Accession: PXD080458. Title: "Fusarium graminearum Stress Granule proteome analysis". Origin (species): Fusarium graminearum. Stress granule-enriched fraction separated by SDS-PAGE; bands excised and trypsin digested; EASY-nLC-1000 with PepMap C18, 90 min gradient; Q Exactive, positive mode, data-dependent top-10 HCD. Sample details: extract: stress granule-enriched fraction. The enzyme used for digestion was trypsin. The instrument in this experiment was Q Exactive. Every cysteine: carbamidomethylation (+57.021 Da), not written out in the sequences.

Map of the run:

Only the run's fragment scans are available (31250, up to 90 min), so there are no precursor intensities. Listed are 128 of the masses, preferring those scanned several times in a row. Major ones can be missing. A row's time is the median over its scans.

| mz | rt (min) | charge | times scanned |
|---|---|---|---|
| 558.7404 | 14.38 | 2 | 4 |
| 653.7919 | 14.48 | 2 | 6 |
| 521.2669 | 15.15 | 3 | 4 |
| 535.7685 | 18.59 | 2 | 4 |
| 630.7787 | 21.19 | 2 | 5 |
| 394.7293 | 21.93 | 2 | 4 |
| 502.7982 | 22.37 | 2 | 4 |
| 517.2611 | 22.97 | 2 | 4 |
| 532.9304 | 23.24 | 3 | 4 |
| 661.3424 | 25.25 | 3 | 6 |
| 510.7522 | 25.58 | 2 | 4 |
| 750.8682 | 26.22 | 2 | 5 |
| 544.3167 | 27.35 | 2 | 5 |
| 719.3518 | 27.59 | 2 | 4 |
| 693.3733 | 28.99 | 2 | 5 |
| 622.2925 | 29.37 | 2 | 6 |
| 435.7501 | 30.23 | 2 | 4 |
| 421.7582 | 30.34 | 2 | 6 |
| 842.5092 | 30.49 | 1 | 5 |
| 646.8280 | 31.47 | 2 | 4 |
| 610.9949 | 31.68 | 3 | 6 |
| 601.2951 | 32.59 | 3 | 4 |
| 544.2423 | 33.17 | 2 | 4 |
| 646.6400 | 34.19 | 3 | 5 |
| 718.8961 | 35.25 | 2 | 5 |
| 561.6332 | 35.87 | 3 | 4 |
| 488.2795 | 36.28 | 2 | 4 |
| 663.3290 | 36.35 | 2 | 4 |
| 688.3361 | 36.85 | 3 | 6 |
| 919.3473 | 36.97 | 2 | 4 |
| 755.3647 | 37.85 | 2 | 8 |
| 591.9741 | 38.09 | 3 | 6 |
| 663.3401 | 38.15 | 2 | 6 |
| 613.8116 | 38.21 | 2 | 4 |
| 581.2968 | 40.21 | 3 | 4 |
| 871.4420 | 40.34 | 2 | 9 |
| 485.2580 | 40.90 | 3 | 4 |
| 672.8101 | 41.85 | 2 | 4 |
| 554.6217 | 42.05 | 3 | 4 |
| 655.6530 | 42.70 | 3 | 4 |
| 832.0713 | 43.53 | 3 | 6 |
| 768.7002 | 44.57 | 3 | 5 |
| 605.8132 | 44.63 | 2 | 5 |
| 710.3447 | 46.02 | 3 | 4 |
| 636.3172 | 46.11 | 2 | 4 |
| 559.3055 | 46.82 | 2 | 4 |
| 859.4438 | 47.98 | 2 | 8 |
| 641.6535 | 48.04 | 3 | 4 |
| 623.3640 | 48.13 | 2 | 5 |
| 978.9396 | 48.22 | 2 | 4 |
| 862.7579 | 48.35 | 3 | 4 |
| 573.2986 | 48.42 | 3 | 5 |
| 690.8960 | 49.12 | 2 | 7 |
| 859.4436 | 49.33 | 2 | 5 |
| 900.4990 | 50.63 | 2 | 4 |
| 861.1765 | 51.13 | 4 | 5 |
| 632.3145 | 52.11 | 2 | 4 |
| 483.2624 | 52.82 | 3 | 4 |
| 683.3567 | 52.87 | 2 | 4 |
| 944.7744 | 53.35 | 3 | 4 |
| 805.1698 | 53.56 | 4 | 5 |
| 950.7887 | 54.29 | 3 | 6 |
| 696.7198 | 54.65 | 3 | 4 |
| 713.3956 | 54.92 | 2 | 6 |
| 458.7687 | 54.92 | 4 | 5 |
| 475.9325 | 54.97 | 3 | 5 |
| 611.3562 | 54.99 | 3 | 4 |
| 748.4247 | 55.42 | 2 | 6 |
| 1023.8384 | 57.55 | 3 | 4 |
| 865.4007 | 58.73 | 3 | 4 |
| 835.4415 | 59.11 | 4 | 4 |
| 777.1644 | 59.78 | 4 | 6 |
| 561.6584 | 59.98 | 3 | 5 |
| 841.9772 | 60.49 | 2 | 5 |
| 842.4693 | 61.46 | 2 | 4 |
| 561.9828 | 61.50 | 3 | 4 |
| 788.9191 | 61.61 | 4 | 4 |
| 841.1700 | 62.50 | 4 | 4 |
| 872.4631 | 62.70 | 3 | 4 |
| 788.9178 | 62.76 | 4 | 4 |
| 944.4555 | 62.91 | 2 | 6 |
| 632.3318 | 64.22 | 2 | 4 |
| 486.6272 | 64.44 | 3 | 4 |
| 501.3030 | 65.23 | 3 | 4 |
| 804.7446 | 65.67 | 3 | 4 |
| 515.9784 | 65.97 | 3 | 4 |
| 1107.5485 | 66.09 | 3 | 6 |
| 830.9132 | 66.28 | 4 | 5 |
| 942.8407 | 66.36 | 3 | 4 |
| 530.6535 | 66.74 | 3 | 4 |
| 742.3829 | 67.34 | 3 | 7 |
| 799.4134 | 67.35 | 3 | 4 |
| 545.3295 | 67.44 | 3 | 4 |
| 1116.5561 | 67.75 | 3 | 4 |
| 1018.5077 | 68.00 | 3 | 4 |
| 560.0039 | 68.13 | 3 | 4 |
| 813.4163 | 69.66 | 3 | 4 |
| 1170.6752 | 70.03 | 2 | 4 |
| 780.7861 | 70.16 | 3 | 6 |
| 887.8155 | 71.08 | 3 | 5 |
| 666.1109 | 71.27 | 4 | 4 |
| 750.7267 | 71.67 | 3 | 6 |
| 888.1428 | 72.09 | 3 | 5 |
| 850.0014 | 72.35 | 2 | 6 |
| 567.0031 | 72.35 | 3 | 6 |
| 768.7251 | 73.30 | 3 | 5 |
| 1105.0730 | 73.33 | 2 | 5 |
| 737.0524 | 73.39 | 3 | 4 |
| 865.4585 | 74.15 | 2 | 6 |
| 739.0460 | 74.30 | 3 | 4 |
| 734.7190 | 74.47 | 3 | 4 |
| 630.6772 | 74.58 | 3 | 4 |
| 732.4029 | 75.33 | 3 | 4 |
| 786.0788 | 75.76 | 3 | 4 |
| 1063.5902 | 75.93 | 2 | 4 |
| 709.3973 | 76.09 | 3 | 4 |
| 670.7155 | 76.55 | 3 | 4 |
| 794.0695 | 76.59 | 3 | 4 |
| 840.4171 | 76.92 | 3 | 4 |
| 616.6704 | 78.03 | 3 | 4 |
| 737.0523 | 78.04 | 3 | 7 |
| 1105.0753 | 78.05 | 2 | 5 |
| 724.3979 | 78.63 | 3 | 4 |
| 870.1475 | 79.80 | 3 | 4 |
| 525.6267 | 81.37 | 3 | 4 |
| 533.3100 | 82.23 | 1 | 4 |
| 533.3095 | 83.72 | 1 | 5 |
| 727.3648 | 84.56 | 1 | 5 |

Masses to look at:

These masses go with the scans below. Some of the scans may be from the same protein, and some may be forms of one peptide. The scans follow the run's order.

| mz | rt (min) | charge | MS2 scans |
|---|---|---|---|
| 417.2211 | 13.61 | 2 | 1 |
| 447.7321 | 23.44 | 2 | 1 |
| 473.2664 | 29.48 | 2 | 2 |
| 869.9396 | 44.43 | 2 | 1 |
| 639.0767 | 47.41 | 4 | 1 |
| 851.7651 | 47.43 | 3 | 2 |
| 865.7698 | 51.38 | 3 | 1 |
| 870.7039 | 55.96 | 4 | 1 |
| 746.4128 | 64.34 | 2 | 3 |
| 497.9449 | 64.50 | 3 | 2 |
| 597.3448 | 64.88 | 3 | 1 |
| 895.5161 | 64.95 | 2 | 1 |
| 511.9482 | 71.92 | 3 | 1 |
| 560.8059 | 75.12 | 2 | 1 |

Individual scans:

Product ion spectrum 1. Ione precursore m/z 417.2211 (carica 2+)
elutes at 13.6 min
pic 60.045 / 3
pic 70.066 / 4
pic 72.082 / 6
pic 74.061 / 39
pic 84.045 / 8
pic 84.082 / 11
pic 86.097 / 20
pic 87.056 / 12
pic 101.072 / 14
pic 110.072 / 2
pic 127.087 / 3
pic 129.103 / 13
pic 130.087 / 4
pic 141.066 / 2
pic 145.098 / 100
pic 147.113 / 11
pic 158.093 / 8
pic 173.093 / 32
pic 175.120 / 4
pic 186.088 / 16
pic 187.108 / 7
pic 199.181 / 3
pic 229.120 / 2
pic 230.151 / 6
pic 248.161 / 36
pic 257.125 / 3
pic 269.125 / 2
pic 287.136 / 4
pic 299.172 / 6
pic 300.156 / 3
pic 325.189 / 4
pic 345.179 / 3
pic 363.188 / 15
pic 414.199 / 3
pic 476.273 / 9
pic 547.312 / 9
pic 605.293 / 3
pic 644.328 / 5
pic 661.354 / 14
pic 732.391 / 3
Plausible peptides:
1. TANALDTK - almost certain
Marked peaks: [(145.098, "a2"), (74.061, "a1"), (248.161, "y2"), (173.093, "b2"), (86.097, "imm. L/I"), (186.088, "int(AN)"), (363.188, "y3"), (661.354, "y6"), (129.103, "y1-H2O"), (87.056, "imm. N"), (84.082, "imm. K-NH3"), (147.113, "y1"), (476.273, "y4"), (547.312, "y5"), (158.093, "int(AN-CO)"), (230.151, "y2-H2O"), (299.172, "int(NAL)"), (644.328, "y6-NH3"), (287.136, "b3"), (130.087, "y1-NH3"), (732.391, "y7"), (414.199, "int(NALD)"), (257.125, "int(ANA)"), (300.156, "int(ALD)"), (345.179, "y3-H2O"), (269.125, "b3-H2O"), (229.120, "int(LD)")]

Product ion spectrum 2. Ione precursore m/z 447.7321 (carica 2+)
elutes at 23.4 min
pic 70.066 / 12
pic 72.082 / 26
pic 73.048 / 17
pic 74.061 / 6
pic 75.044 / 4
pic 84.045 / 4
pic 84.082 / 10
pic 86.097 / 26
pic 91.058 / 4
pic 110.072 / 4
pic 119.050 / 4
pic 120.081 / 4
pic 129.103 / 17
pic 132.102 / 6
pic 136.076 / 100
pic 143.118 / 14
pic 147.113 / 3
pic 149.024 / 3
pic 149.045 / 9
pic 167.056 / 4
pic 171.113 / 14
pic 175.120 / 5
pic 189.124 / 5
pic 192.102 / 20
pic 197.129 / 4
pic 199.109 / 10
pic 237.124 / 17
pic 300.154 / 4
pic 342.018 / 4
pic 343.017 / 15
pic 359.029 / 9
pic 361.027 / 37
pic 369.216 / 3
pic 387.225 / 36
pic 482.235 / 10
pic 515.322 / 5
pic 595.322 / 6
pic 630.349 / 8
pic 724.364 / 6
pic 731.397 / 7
Plausible peptides:
1. YTDKPTGL - almost certain
Marked peaks: [(136.076, "imm. Y"), (387.225, "y4"), (86.097, "imm. L/I"), (237.124, "a2"), (171.113, "y2-H2O"), (70.066, "imm. P"), (199.109, "int(PT)"), (84.082, "imm. K-NH3"), (630.349, "y6"), (731.397, "y7"), (132.102, "y1"), (74.061, "imm. T"), (189.124, "y2"), (515.322, "y5"), (369.216, "y4-H2O")]

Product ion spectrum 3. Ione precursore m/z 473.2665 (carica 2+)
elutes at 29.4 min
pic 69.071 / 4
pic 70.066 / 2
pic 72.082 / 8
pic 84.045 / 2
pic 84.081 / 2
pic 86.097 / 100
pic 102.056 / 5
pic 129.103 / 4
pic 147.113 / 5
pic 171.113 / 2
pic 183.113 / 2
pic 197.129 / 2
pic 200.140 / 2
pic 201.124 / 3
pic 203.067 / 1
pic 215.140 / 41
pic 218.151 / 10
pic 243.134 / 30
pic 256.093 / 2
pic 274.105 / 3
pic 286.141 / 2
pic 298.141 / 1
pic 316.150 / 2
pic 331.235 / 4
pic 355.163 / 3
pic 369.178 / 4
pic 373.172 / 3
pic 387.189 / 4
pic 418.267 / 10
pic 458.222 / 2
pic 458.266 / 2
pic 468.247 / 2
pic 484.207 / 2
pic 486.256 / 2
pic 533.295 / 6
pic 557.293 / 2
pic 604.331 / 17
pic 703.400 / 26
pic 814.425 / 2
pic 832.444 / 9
Plausible peptides:
1. IEVADSLAK - almost certain
Marked peaks: [(86.097, "imm. L/I"), (215.140, "a2"), (243.134, "b2"), (703.400, "y7"), (604.331, "y6"), (218.151, "y2"), (418.267, "y4"), (832.444, "y8"), (72.082, "imm. V"), (533.295, "y5"), (147.113, "y1"), (102.056, "imm. E"), (387.189, "int(ADSL)"), (129.103, "y1-H2O"), (331.235, "y3"), (201.124, "y2-NH3"), (274.105, "int(ADS)"), (373.172, "int(VADS)"), (814.425, "y8-H2O"), (200.140, "y2-H2O"), (171.113, "int(VA)"), (286.141, "int(VAD)"), (84.081, "imm. K-NH3"), (256.093, "int(ADS-H2O)"), (316.150, "int(DSL)"), (84.045, "imm. E-H2O"), (298.141, "int(DSL-H2O)"), (203.067, "int(DS)")]

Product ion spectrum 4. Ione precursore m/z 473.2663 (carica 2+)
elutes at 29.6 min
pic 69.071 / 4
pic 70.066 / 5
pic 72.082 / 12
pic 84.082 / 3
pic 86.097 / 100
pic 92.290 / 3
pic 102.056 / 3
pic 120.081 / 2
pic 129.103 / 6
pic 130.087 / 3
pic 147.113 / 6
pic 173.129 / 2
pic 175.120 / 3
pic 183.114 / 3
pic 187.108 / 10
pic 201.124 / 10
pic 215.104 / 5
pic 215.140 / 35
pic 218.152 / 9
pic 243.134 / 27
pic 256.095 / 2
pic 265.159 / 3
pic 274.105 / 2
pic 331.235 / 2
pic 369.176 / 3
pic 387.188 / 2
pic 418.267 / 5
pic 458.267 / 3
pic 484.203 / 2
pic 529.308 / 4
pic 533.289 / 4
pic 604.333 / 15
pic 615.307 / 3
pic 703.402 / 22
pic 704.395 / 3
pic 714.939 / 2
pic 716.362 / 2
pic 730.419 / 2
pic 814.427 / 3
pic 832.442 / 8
The same precursor as scan 3 and at about the same time. Shared peaks include that scan's y1, y2, y3, y4, y5, y6, y7 and y8.
Plausible peptides:
1. IEVADSLAK - almost certain
Marked peaks: [(86.097, "imm. L/I"), (215.140, "a2"), (243.134, "b2"), (703.402, "y7"), (604.333, "y6"), (72.082, "imm. V"), (201.124, "y2-NH3"), (218.152, "y2"), (832.442, "y8"), (147.113, "y1"), (129.103, "y1-H2O"), (418.267, "y4"), (533.289, "y5"), (84.082, "imm. K-NH3"), (130.087, "y1-NH3"), (814.427, "y8-H2O"), (102.056, "imm. E"), (615.307, "b6"), (387.188, "int(ADSL)"), (274.105, "int(ADS)"), (331.235, "y3"), (256.095, "int(ADS-H2O)")]

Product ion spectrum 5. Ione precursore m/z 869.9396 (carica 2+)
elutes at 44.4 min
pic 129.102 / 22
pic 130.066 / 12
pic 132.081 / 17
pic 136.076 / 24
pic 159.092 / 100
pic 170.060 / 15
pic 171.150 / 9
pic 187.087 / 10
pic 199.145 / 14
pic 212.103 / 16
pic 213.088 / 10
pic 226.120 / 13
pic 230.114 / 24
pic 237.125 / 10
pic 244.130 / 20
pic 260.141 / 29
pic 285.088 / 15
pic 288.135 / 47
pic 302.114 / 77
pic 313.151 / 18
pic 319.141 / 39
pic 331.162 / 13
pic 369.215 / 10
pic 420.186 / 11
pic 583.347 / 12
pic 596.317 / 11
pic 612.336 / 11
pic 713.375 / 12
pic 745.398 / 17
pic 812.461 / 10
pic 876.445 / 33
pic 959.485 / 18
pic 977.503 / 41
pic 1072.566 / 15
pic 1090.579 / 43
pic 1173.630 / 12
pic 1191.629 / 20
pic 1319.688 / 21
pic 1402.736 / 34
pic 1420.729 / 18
Plausible peptides:
1. YTDKPTGLTLTQTWN - highly likely
Marked peaks: [(159.092, "imm. W"), (302.114, "y2-NH3"), (288.135, "int(TW)"), (1090.579, "b10"), (977.503, "b9"), (319.141, "y2"), (1402.736, "b13-H2O"), (876.445, "b8"), (260.141, "int(TW-CO)"), (230.114, "int(TQ)"), (136.076, "imm. Y"), (1319.688, "b12"), (244.130, "int(DK)"), (1191.629, "b11"), (959.485, "b9-H2O"), (313.151, "int(TQT-H2O)"), (1420.729, "b13"), (212.103, "int(TQ-H2O)"), (1072.566, "b10-H2O"), (331.162, "int(TQT)"), (583.347, "int(PTGLTL)"), (1173.630, "b11-H2O"), (420.186, "y3"), (596.317, "b11^2"), (369.215, "int(PTGL)"), (237.125, "a2")]

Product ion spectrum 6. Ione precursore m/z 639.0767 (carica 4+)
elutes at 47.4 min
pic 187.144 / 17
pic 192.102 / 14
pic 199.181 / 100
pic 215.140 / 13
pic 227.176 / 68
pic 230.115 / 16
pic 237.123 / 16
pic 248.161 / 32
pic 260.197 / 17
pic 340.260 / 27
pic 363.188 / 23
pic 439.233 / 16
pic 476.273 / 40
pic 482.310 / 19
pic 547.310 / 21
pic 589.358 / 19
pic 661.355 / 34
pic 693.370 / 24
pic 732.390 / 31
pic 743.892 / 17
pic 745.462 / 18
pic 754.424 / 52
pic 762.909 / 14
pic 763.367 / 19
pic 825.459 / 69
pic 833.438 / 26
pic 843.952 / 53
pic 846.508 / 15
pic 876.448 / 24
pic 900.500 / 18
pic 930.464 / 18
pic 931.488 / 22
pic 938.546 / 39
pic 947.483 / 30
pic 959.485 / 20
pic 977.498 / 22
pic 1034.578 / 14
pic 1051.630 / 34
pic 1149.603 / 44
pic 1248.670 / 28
Against scan 1, the neutral mass is about 1719.85 Da heavier. Shared peaks include that scan's y2, y3, y4, y5, y6 and y7.
Plausible peptides:
1. YTDKPTGLTLTQTWNTANALDTK - almost certain
Marked peaks: [(476.273, "y4"), (661.355, "y6"), (248.161, "y2"), (732.390, "y7"), (947.483, "y9"), (833.438, "y8"), (876.448, "b8"), (363.188, "y3"), (977.498, "b9"), (547.310, "y5"), (959.485, "b9-H2O"), (763.367, "b7"), (930.464, "y9-NH3"), (237.123, "a2")]

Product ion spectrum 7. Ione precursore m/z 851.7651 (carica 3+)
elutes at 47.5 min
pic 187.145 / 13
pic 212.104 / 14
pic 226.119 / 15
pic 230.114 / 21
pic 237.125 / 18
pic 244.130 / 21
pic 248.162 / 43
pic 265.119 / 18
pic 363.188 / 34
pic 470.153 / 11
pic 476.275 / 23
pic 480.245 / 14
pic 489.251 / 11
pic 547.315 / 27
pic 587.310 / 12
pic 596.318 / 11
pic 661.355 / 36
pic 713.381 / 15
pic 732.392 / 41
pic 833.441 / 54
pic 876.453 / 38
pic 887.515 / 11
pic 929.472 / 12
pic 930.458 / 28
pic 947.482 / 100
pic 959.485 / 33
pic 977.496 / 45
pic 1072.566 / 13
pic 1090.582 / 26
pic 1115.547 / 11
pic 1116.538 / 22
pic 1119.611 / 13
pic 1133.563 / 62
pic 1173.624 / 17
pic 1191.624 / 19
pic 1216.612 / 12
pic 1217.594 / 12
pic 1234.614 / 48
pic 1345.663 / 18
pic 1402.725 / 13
Same neutral mass as scan 6, in a different charge state and at about the same time. Shared peaks include scan 6's y2, y3, y4, y5, y6, y7, y8 and y9.
Plausible peptides:
1. YTDKPTGLTLTQTWNTANALDTK - almost certain
Marked peaks: [(947.482, "y9"), (1133.563, "y10"), (833.441, "y8"), (1234.614, "y11"), (977.496, "b9"), (248.162, "y2"), (732.392, "y7"), (876.453, "b8"), (661.355, "y6"), (363.188, "y3"), (959.485, "b9-H2O"), (930.458, "y9-NH3"), (547.315, "y5"), (1090.582, "b10"), (476.275, "y4"), (1116.538, "y10-NH3"), (244.130, "int(DK)"), (230.114, "int(TQ)"), (1191.624, "b11"), (237.125, "a2"), (265.119, "b2"), (1173.624, "b11-H2O"), (212.104, "int(TQ-H2O)"), (480.245, "b9-H2O^2"), (1402.725, "b13-H2O"), (1072.566, "b10-H2O"), (587.310, "b11-H2O^2"), (1217.594, "y11-NH3"), (929.472, "y9-H2O"), (1216.612, "y11-H2O"), (489.251, "b9^2"), (1115.547, "y10-H2O"), (596.318, "b11^2")]

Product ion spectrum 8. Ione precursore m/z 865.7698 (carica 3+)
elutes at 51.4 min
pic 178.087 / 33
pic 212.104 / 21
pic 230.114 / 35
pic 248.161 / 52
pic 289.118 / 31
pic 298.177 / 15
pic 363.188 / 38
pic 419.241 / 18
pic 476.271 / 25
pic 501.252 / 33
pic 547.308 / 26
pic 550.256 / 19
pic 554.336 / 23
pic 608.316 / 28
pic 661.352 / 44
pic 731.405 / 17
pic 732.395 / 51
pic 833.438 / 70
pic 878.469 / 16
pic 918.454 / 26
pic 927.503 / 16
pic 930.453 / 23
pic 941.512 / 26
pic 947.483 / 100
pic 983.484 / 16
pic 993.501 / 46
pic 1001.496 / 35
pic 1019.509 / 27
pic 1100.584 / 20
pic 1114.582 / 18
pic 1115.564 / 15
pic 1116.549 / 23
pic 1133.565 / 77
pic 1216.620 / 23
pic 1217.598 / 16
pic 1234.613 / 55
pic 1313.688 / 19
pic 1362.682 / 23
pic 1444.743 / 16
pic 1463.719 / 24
Compared with scan 6, the neutral mass is about 42.01 Da heavier. Recurring here: scan 6's y2, y3, y4, y5, y6, y7, y8 and y9. Moved by the same mass: scan 6's b8 to 918.454, b9 to 1019.509.
Plausible peptides:
1. (ac)-YTDKPTGLTLTQTWNTANALDTK - about even
Marked peaks: [(947.483, "y9"), (1133.565, "y10"), (833.438, "y8"), (1234.613, "y11"), (248.161, "y2"), (732.395, "y7"), (661.352, "y6"), (363.188, "y3"), (1001.496, "b9-H2O"), (230.114, "int(TQ)"), (501.252, "b9-H2O^2"), (178.087, "a1"), (289.118, "b2-H2O"), (608.316, "b11-H2O^2"), (1019.509, "b9"), (918.454, "b8"), (547.308, "y5"), (476.271, "y4"), (1463.719, "y13"), (1362.682, "y12"), (1216.620, "b11-NH3"), (930.453, "y9-NH3"), (1116.549, "y10-NH3"), (212.104, "int(TQ-H2O)"), (550.256, "b4"), (1114.582, "b10-H2O"), (1217.598, "y11-NH3"), (1444.743, "b13-H2O"), (1115.564, "b10-NH3")]

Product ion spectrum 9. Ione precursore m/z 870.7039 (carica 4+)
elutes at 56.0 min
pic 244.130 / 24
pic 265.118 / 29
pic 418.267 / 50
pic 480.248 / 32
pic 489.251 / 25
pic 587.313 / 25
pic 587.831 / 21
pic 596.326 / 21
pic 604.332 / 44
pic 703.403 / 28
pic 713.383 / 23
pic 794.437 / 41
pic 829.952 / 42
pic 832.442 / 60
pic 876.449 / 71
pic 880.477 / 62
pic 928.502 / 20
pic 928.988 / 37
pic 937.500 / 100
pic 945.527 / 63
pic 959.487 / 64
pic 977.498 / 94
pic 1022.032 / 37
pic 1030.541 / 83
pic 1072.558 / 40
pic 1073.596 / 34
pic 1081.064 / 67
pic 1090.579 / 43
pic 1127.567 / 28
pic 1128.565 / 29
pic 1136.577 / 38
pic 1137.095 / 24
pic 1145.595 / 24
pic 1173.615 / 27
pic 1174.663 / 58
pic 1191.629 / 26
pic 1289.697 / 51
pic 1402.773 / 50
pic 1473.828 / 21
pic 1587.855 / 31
Relative to scan 6, this peptide measures about 926.51 Da heavier. Shared peaks include scan 6's b8 and b9. Shifted by that mass: scan 6's y2 to 1174.663 (y11 here), y3 to 1289.697 (y12 here), y4 to 1402.773 (y13 here), y5 to 1473.828 (y14 here), y6 to 1587.855 (y15 here).
Plausible peptides:
1. YTDKPTGLTLTQTWNTANALDTKIEVADSLAK - almost certain
Marked peaks: [(937.500, "y18^2"), (977.498, "b9"), (1030.541, "y19^2"), (876.449, "b8"), (1081.064, "y20^2"), (959.487, "b26^3"), (945.527, "y9"), (880.477, "y17^2"), (832.442, "y8"), (1174.663, "y11"), (1289.697, "y12"), (418.267, "y4"), (1402.773, "y13"), (604.332, "y6"), (1090.579, "b10"), (829.952, "y16^2"), (794.437, "y15^2"), (1072.558, "y30^3"), (1136.577, "y21-NH3^2"), (928.988, "y18-NH3^2"), (1022.032, "y19-NH3^2"), (480.248, "b9-H2O^2"), (1587.855, "y15"), (265.118, "b2"), (703.403, "y7"), (1173.615, "b11-H2O"), (1191.629, "b11"), (489.251, "b9^2"), (587.313, "y17^3"), (244.130, "int(DK)"), (587.831, "y11^2"), (1473.828, "y14"), (928.502, "y9-NH3")]

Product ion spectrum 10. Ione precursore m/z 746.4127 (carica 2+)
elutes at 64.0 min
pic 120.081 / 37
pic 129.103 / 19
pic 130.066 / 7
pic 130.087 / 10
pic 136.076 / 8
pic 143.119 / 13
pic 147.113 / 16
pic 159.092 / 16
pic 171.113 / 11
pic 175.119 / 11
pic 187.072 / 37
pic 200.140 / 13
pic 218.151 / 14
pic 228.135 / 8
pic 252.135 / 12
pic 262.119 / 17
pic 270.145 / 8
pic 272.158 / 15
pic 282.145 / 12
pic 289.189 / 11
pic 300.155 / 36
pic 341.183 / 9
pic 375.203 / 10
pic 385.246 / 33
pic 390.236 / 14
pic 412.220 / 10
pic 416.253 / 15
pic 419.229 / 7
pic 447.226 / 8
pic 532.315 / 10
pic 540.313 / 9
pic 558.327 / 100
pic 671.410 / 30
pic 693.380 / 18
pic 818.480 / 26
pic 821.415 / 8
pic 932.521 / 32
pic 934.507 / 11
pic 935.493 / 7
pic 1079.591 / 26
Plausible peptides:
1. LEGLFNFLPATAAK - almost certain
Marked peaks: [(558.327, "y6"), (187.072, "int(EG)"), (120.081, "imm. F"), (300.155, "b3"), (932.521, "y9"), (671.410, "y7"), (818.480, "y8"), (1079.591, "y10"), (129.103, "y1-H2O"), (262.119, "int(FN)"), (147.113, "y1"), (272.158, "a3"), (218.151, "y2"), (390.236, "y4"), (200.140, "y2-H2O"), (143.119, "int(GL-CO)"), (252.135, "int(PAT-H2O)"), (282.145, "b3-H2O"), (171.113, "int(GL)"), (289.189, "y3"), (934.507, "b8"), (412.220, "int(PATAA)"), (130.087, "y1-NH3"), (375.203, "int(LFN)"), (341.183, "int(PATA)"), (540.313, "y6-H2O"), (821.415, "b7"), (270.145, "int(PAT)"), (447.226, "int(EGLF)")]

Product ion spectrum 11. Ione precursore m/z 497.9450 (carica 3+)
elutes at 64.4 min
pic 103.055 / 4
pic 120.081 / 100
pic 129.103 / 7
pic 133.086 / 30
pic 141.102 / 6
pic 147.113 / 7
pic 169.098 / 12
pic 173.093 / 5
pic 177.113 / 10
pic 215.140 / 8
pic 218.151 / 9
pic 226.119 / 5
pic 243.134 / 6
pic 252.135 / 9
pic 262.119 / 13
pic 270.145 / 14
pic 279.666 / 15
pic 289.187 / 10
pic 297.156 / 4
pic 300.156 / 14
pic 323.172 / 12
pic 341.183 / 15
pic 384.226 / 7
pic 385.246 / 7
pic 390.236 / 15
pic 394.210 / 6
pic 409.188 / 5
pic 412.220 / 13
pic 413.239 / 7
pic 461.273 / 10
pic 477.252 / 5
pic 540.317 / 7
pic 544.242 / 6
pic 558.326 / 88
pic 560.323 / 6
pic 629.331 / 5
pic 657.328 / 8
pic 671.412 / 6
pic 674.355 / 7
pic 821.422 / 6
The same neutral mass as scan 10, at another charge and at about the same time. Recurring here: that scan's b3, b7, y1, y2, y3, y4, y6 and y7.
Plausible peptides:
1. LEGLFNFLPATAAK - almost certain
Marked peaks: [(120.081, "imm. F"), (558.326, "y6"), (341.183, "int(PATA)"), (279.666, "y6^2"), (390.236, "y4"), (270.145, "int(PAT)"), (300.156, "b3"), (412.220, "int(PATAA)"), (262.119, "int(FN)"), (169.098, "int(PA)"), (289.187, "y3"), (461.273, "y5"), (218.151, "y2"), (252.135, "int(PAT-H2O)"), (215.140, "a2"), (657.328, "b6-NH3"), (385.246, "a4"), (147.113, "y1"), (413.239, "b4"), (674.355, "b6"), (129.103, "y1-H2O"), (540.317, "y6-H2O"), (243.134, "b2"), (141.102, "int(PA-CO)"), (671.412, "y7"), (821.422, "b7"), (409.188, "int(FNF)"), (173.093, "int(AT)")]

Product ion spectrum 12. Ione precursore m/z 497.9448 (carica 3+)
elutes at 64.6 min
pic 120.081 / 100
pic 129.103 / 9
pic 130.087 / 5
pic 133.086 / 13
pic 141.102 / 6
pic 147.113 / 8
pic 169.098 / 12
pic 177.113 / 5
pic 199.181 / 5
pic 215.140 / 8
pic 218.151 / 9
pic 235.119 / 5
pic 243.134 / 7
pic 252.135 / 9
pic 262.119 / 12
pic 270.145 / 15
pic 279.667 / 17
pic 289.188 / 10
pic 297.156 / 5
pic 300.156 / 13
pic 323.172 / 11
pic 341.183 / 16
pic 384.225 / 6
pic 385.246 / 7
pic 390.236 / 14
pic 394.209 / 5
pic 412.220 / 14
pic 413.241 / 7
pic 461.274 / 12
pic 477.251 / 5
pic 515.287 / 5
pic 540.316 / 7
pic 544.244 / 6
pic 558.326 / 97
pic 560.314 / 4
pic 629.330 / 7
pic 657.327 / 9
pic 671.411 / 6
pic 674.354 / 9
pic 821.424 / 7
Same precursor as scan 11 and at about the same time. The peaks in common include that scan's y1, y2, y3, y4, y5, y6, y6^2 and y7.
Plausible peptides:
1. LEGLFNFLPATAAK - almost certain
Marked peaks: [(120.081, "imm. F"), (558.326, "y6"), (279.667, "y6^2"), (341.183, "int(PATA)"), (270.145, "int(PAT)"), (390.236, "y4"), (412.220, "int(PATAA)"), (300.156, "b3"), (169.098, "int(PA)"), (461.274, "y5"), (262.119, "int(FN)"), (289.188, "y3"), (218.151, "y2"), (252.135, "int(PAT-H2O)"), (129.103, "y1-H2O"), (657.327, "b6-NH3"), (674.354, "b6"), (215.140, "a2"), (147.113, "y1"), (385.246, "a4"), (413.241, "b4"), (821.424, "b7"), (243.134, "b2"), (540.316, "y6-H2O"), (141.102, "int(PA-CO)"), (671.411, "y7"), (130.087, "y1-NH3"), (560.314, "b5")]

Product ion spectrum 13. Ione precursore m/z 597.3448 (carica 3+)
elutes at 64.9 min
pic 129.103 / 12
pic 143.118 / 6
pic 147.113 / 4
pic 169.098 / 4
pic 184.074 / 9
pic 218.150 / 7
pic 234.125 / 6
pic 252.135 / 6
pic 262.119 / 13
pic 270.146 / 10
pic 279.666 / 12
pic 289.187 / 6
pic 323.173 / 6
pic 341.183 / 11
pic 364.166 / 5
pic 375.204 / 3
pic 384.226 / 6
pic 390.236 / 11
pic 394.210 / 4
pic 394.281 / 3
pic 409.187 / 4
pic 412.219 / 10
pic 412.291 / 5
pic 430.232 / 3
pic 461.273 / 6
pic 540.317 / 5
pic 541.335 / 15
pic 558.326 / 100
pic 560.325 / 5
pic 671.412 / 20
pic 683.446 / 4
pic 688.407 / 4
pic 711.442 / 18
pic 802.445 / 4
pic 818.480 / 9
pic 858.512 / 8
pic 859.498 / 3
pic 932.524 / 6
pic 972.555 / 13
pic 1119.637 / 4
Against scan 11, this peptide measures about 298.20 Da heavier. Recurring here: that scan's y1, y2, y3, y4, y5, y6, y6^2 and y7. Shifted by that mass: scan 11's b2 to 541.335 (b5 here), b4 to 711.442 (b7 here), b6 to 972.555 (b9 here).
Plausible peptides:
1. GLKLEGLFNFLPATAAK - almost certain
Marked peaks: [(558.326, "y6"), (671.412, "y7"), (711.442, "b7"), (541.335, "b5"), (972.555, "b9"), (262.119, "int(FN)"), (129.103, "y1-H2O"), (279.666, "y6^2"), (390.236, "y4"), (341.183, "int(PATA)"), (270.146, "int(PAT)"), (412.219, "int(PATAA)"), (818.480, "y8"), (858.512, "b8"), (218.150, "y2"), (234.125, "int(FN-CO)"), (932.524, "y9"), (143.118, "a2"), (289.187, "y3"), (252.135, "int(PAT-H2O)"), (461.273, "y5"), (540.317, "y6-H2O"), (412.291, "b4"), (169.098, "int(PA)"), (147.113, "y1"), (409.187, "int(FNF)"), (683.446, "a7"), (375.204, "int(LFN)"), (394.281, "b4-H2O")]

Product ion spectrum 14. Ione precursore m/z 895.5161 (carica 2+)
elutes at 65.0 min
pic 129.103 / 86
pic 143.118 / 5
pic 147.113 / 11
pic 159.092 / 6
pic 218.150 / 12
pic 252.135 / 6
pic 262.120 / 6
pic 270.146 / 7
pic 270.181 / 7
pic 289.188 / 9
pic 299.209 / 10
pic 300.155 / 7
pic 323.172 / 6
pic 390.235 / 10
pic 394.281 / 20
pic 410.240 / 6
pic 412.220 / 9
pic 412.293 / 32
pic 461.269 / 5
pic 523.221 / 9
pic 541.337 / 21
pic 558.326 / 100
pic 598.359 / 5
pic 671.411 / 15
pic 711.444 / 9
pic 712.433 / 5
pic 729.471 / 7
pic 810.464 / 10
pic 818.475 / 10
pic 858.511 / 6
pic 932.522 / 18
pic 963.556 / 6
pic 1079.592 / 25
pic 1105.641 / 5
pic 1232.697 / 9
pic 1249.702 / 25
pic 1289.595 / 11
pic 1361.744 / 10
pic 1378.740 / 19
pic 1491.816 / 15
The same neutral mass as scan 13, at another charge and at about the same time. Recurring here: scan 13's y2, y3, y4, y5, y6, y7, y8 and y9.
Plausible peptides:
1. GLKLEGLFNFLPATAAK - almost certain
Marked peaks: [(558.326, "y6"), (129.103, "y1-H2O"), (412.293, "b4"), (1249.702, "y12"), (1079.592, "y10"), (541.337, "b5"), (394.281, "b4-H2O"), (1378.740, "y13"), (932.522, "y9"), (671.411, "y7"), (1491.816, "y14"), (218.150, "y2"), (147.113, "y1"), (818.475, "y8"), (810.464, "y15^2"), (390.235, "y4"), (299.209, "b3"), (289.188, "y3"), (711.444, "b7"), (412.220, "int(PATAA)"), (1232.697, "b11"), (270.146, "int(PAT)"), (300.155, "int(LEG)"), (252.135, "int(PAT-H2O)"), (262.120, "int(FN)"), (858.511, "b8"), (461.269, "y5"), (143.118, "a2"), (598.359, "b6")]

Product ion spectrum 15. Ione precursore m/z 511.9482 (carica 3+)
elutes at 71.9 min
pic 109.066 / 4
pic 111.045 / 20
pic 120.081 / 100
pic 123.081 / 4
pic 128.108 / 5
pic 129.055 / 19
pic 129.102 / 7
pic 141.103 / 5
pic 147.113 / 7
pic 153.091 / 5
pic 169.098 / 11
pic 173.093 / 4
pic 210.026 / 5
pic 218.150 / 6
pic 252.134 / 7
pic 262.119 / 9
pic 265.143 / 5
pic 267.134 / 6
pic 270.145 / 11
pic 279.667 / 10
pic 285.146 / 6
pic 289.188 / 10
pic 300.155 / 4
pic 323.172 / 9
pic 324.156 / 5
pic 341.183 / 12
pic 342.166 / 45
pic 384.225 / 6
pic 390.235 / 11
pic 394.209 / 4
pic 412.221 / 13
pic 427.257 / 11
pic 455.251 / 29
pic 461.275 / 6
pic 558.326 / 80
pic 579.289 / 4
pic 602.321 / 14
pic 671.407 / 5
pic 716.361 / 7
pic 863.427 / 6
Relative to scan 11, this peptide measures about 42.01 Da heavier. The peaks in common include that scan's y1, y2, y3, y4, y5, y6, y6^2 and y7. Moved by the same mass: scan 11's b2 to 285.146, b3 to 342.166, b4 to 455.251, b6 to 716.361, b7 to 863.427.
Plausible peptides:
1. (ac)-LEGLFNFLPATAAK - highly likely
Marked peaks: [(120.081, "imm. F"), (558.326, "y6"), (342.166, "b3"), (455.251, "b4"), (602.321, "b5"), (412.221, "int(PATAA)"), (341.183, "int(PATA)"), (427.257, "a4"), (270.145, "int(PAT)"), (169.098, "int(PA)"), (390.235, "y4"), (279.667, "y6^2"), (289.188, "y3"), (262.119, "int(FN)"), (129.102, "y1-H2O"), (252.134, "int(PAT-H2O)"), (147.113, "y1"), (716.361, "b6"), (267.134, "b2-H2O"), (285.146, "b2"), (461.275, "y5"), (863.427, "b7"), (218.150, "y2"), (128.108, "a1"), (324.156, "b3-H2O"), (671.407, "y7"), (141.103, "int(PA-CO)"), (300.155, "int(EGL)"), (173.093, "int(AT)")]

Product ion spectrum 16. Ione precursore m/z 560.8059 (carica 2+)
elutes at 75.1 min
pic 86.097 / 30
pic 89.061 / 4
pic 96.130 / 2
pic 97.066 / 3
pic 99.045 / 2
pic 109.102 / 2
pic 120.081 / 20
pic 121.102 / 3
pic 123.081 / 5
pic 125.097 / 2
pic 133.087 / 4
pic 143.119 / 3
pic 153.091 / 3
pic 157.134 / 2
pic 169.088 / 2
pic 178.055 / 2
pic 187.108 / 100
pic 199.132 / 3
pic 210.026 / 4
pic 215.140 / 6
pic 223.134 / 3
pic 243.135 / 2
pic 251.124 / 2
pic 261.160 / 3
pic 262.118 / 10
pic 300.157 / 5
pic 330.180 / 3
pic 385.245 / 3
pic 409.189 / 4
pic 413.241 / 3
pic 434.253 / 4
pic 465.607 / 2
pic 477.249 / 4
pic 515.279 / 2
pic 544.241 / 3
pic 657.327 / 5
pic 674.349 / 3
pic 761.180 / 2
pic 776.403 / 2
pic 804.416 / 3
Against scan 12, this peptide measures about 371.22 Da lighter. Shared peaks include that scan's b2, b3, b4 and b6. Moved by the same mass: that scan's y6 to 187.108 (y2 here).
Plausible peptides:
1. LEGLFNFLPA - almost certain
Marked peaks: [(187.108, "y2"), (86.097, "imm. L/I"), (120.081, "imm. F"), (262.118, "int(FN)"), (215.140, "a2"), (300.157, "b3"), (657.327, "b6-NH3"), (409.189, "int(FNF)"), (385.245, "a4"), (261.160, "int(LF)"), (413.241, "b4"), (674.349, "b6"), (243.135, "b2")]

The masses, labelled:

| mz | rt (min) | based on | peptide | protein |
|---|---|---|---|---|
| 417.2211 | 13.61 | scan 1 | TANALDTK | VDAC |
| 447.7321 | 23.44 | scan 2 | YTDKPTGL | VDAC |
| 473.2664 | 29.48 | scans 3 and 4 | IEVADSLAK | VDAC |
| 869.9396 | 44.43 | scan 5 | YTDKPTGLTLTQTWN | VDAC |
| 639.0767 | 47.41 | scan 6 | YTDKPTGLTLTQTWNTANALDTK | VDAC |
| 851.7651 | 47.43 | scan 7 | YTDKPTGLTLTQTWNTANALDTK | VDAC |
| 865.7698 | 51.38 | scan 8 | (ac)-YTDKPTGLTLTQTWNTANALDTK (uncertain) | VDAC, if the peptide is right |
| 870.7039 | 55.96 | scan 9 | YTDKPTGLTLTQTWNTANALDTKIEVADSLAK | VDAC |
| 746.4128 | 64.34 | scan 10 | LEGLFNFLPATAAK | VDAC |
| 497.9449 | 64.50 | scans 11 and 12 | LEGLFNFLPATAAK | VDAC |
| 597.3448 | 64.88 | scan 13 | GLKLEGLFNFLPATAAK | VDAC |
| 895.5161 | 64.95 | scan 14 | GLKLEGLFNFLPATAAK | VDAC |
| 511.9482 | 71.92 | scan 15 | (ac)-LEGLFNFLPATAAK | VDAC |
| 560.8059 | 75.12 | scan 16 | LEGLFNFLPA | VDAC |

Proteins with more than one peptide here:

- Scans 1, 2, 3, 4, 5, 6, 7, 9, 10, 11, 12, 13, 14, 15 and 16: 9 peptides of Mitochondrial outer membrane protein porin (VDAC, A0A3G9D3C1, Gibberella zeae). These scans cover residues 61-109 of its 283 residues. Scan 8 may belong here too.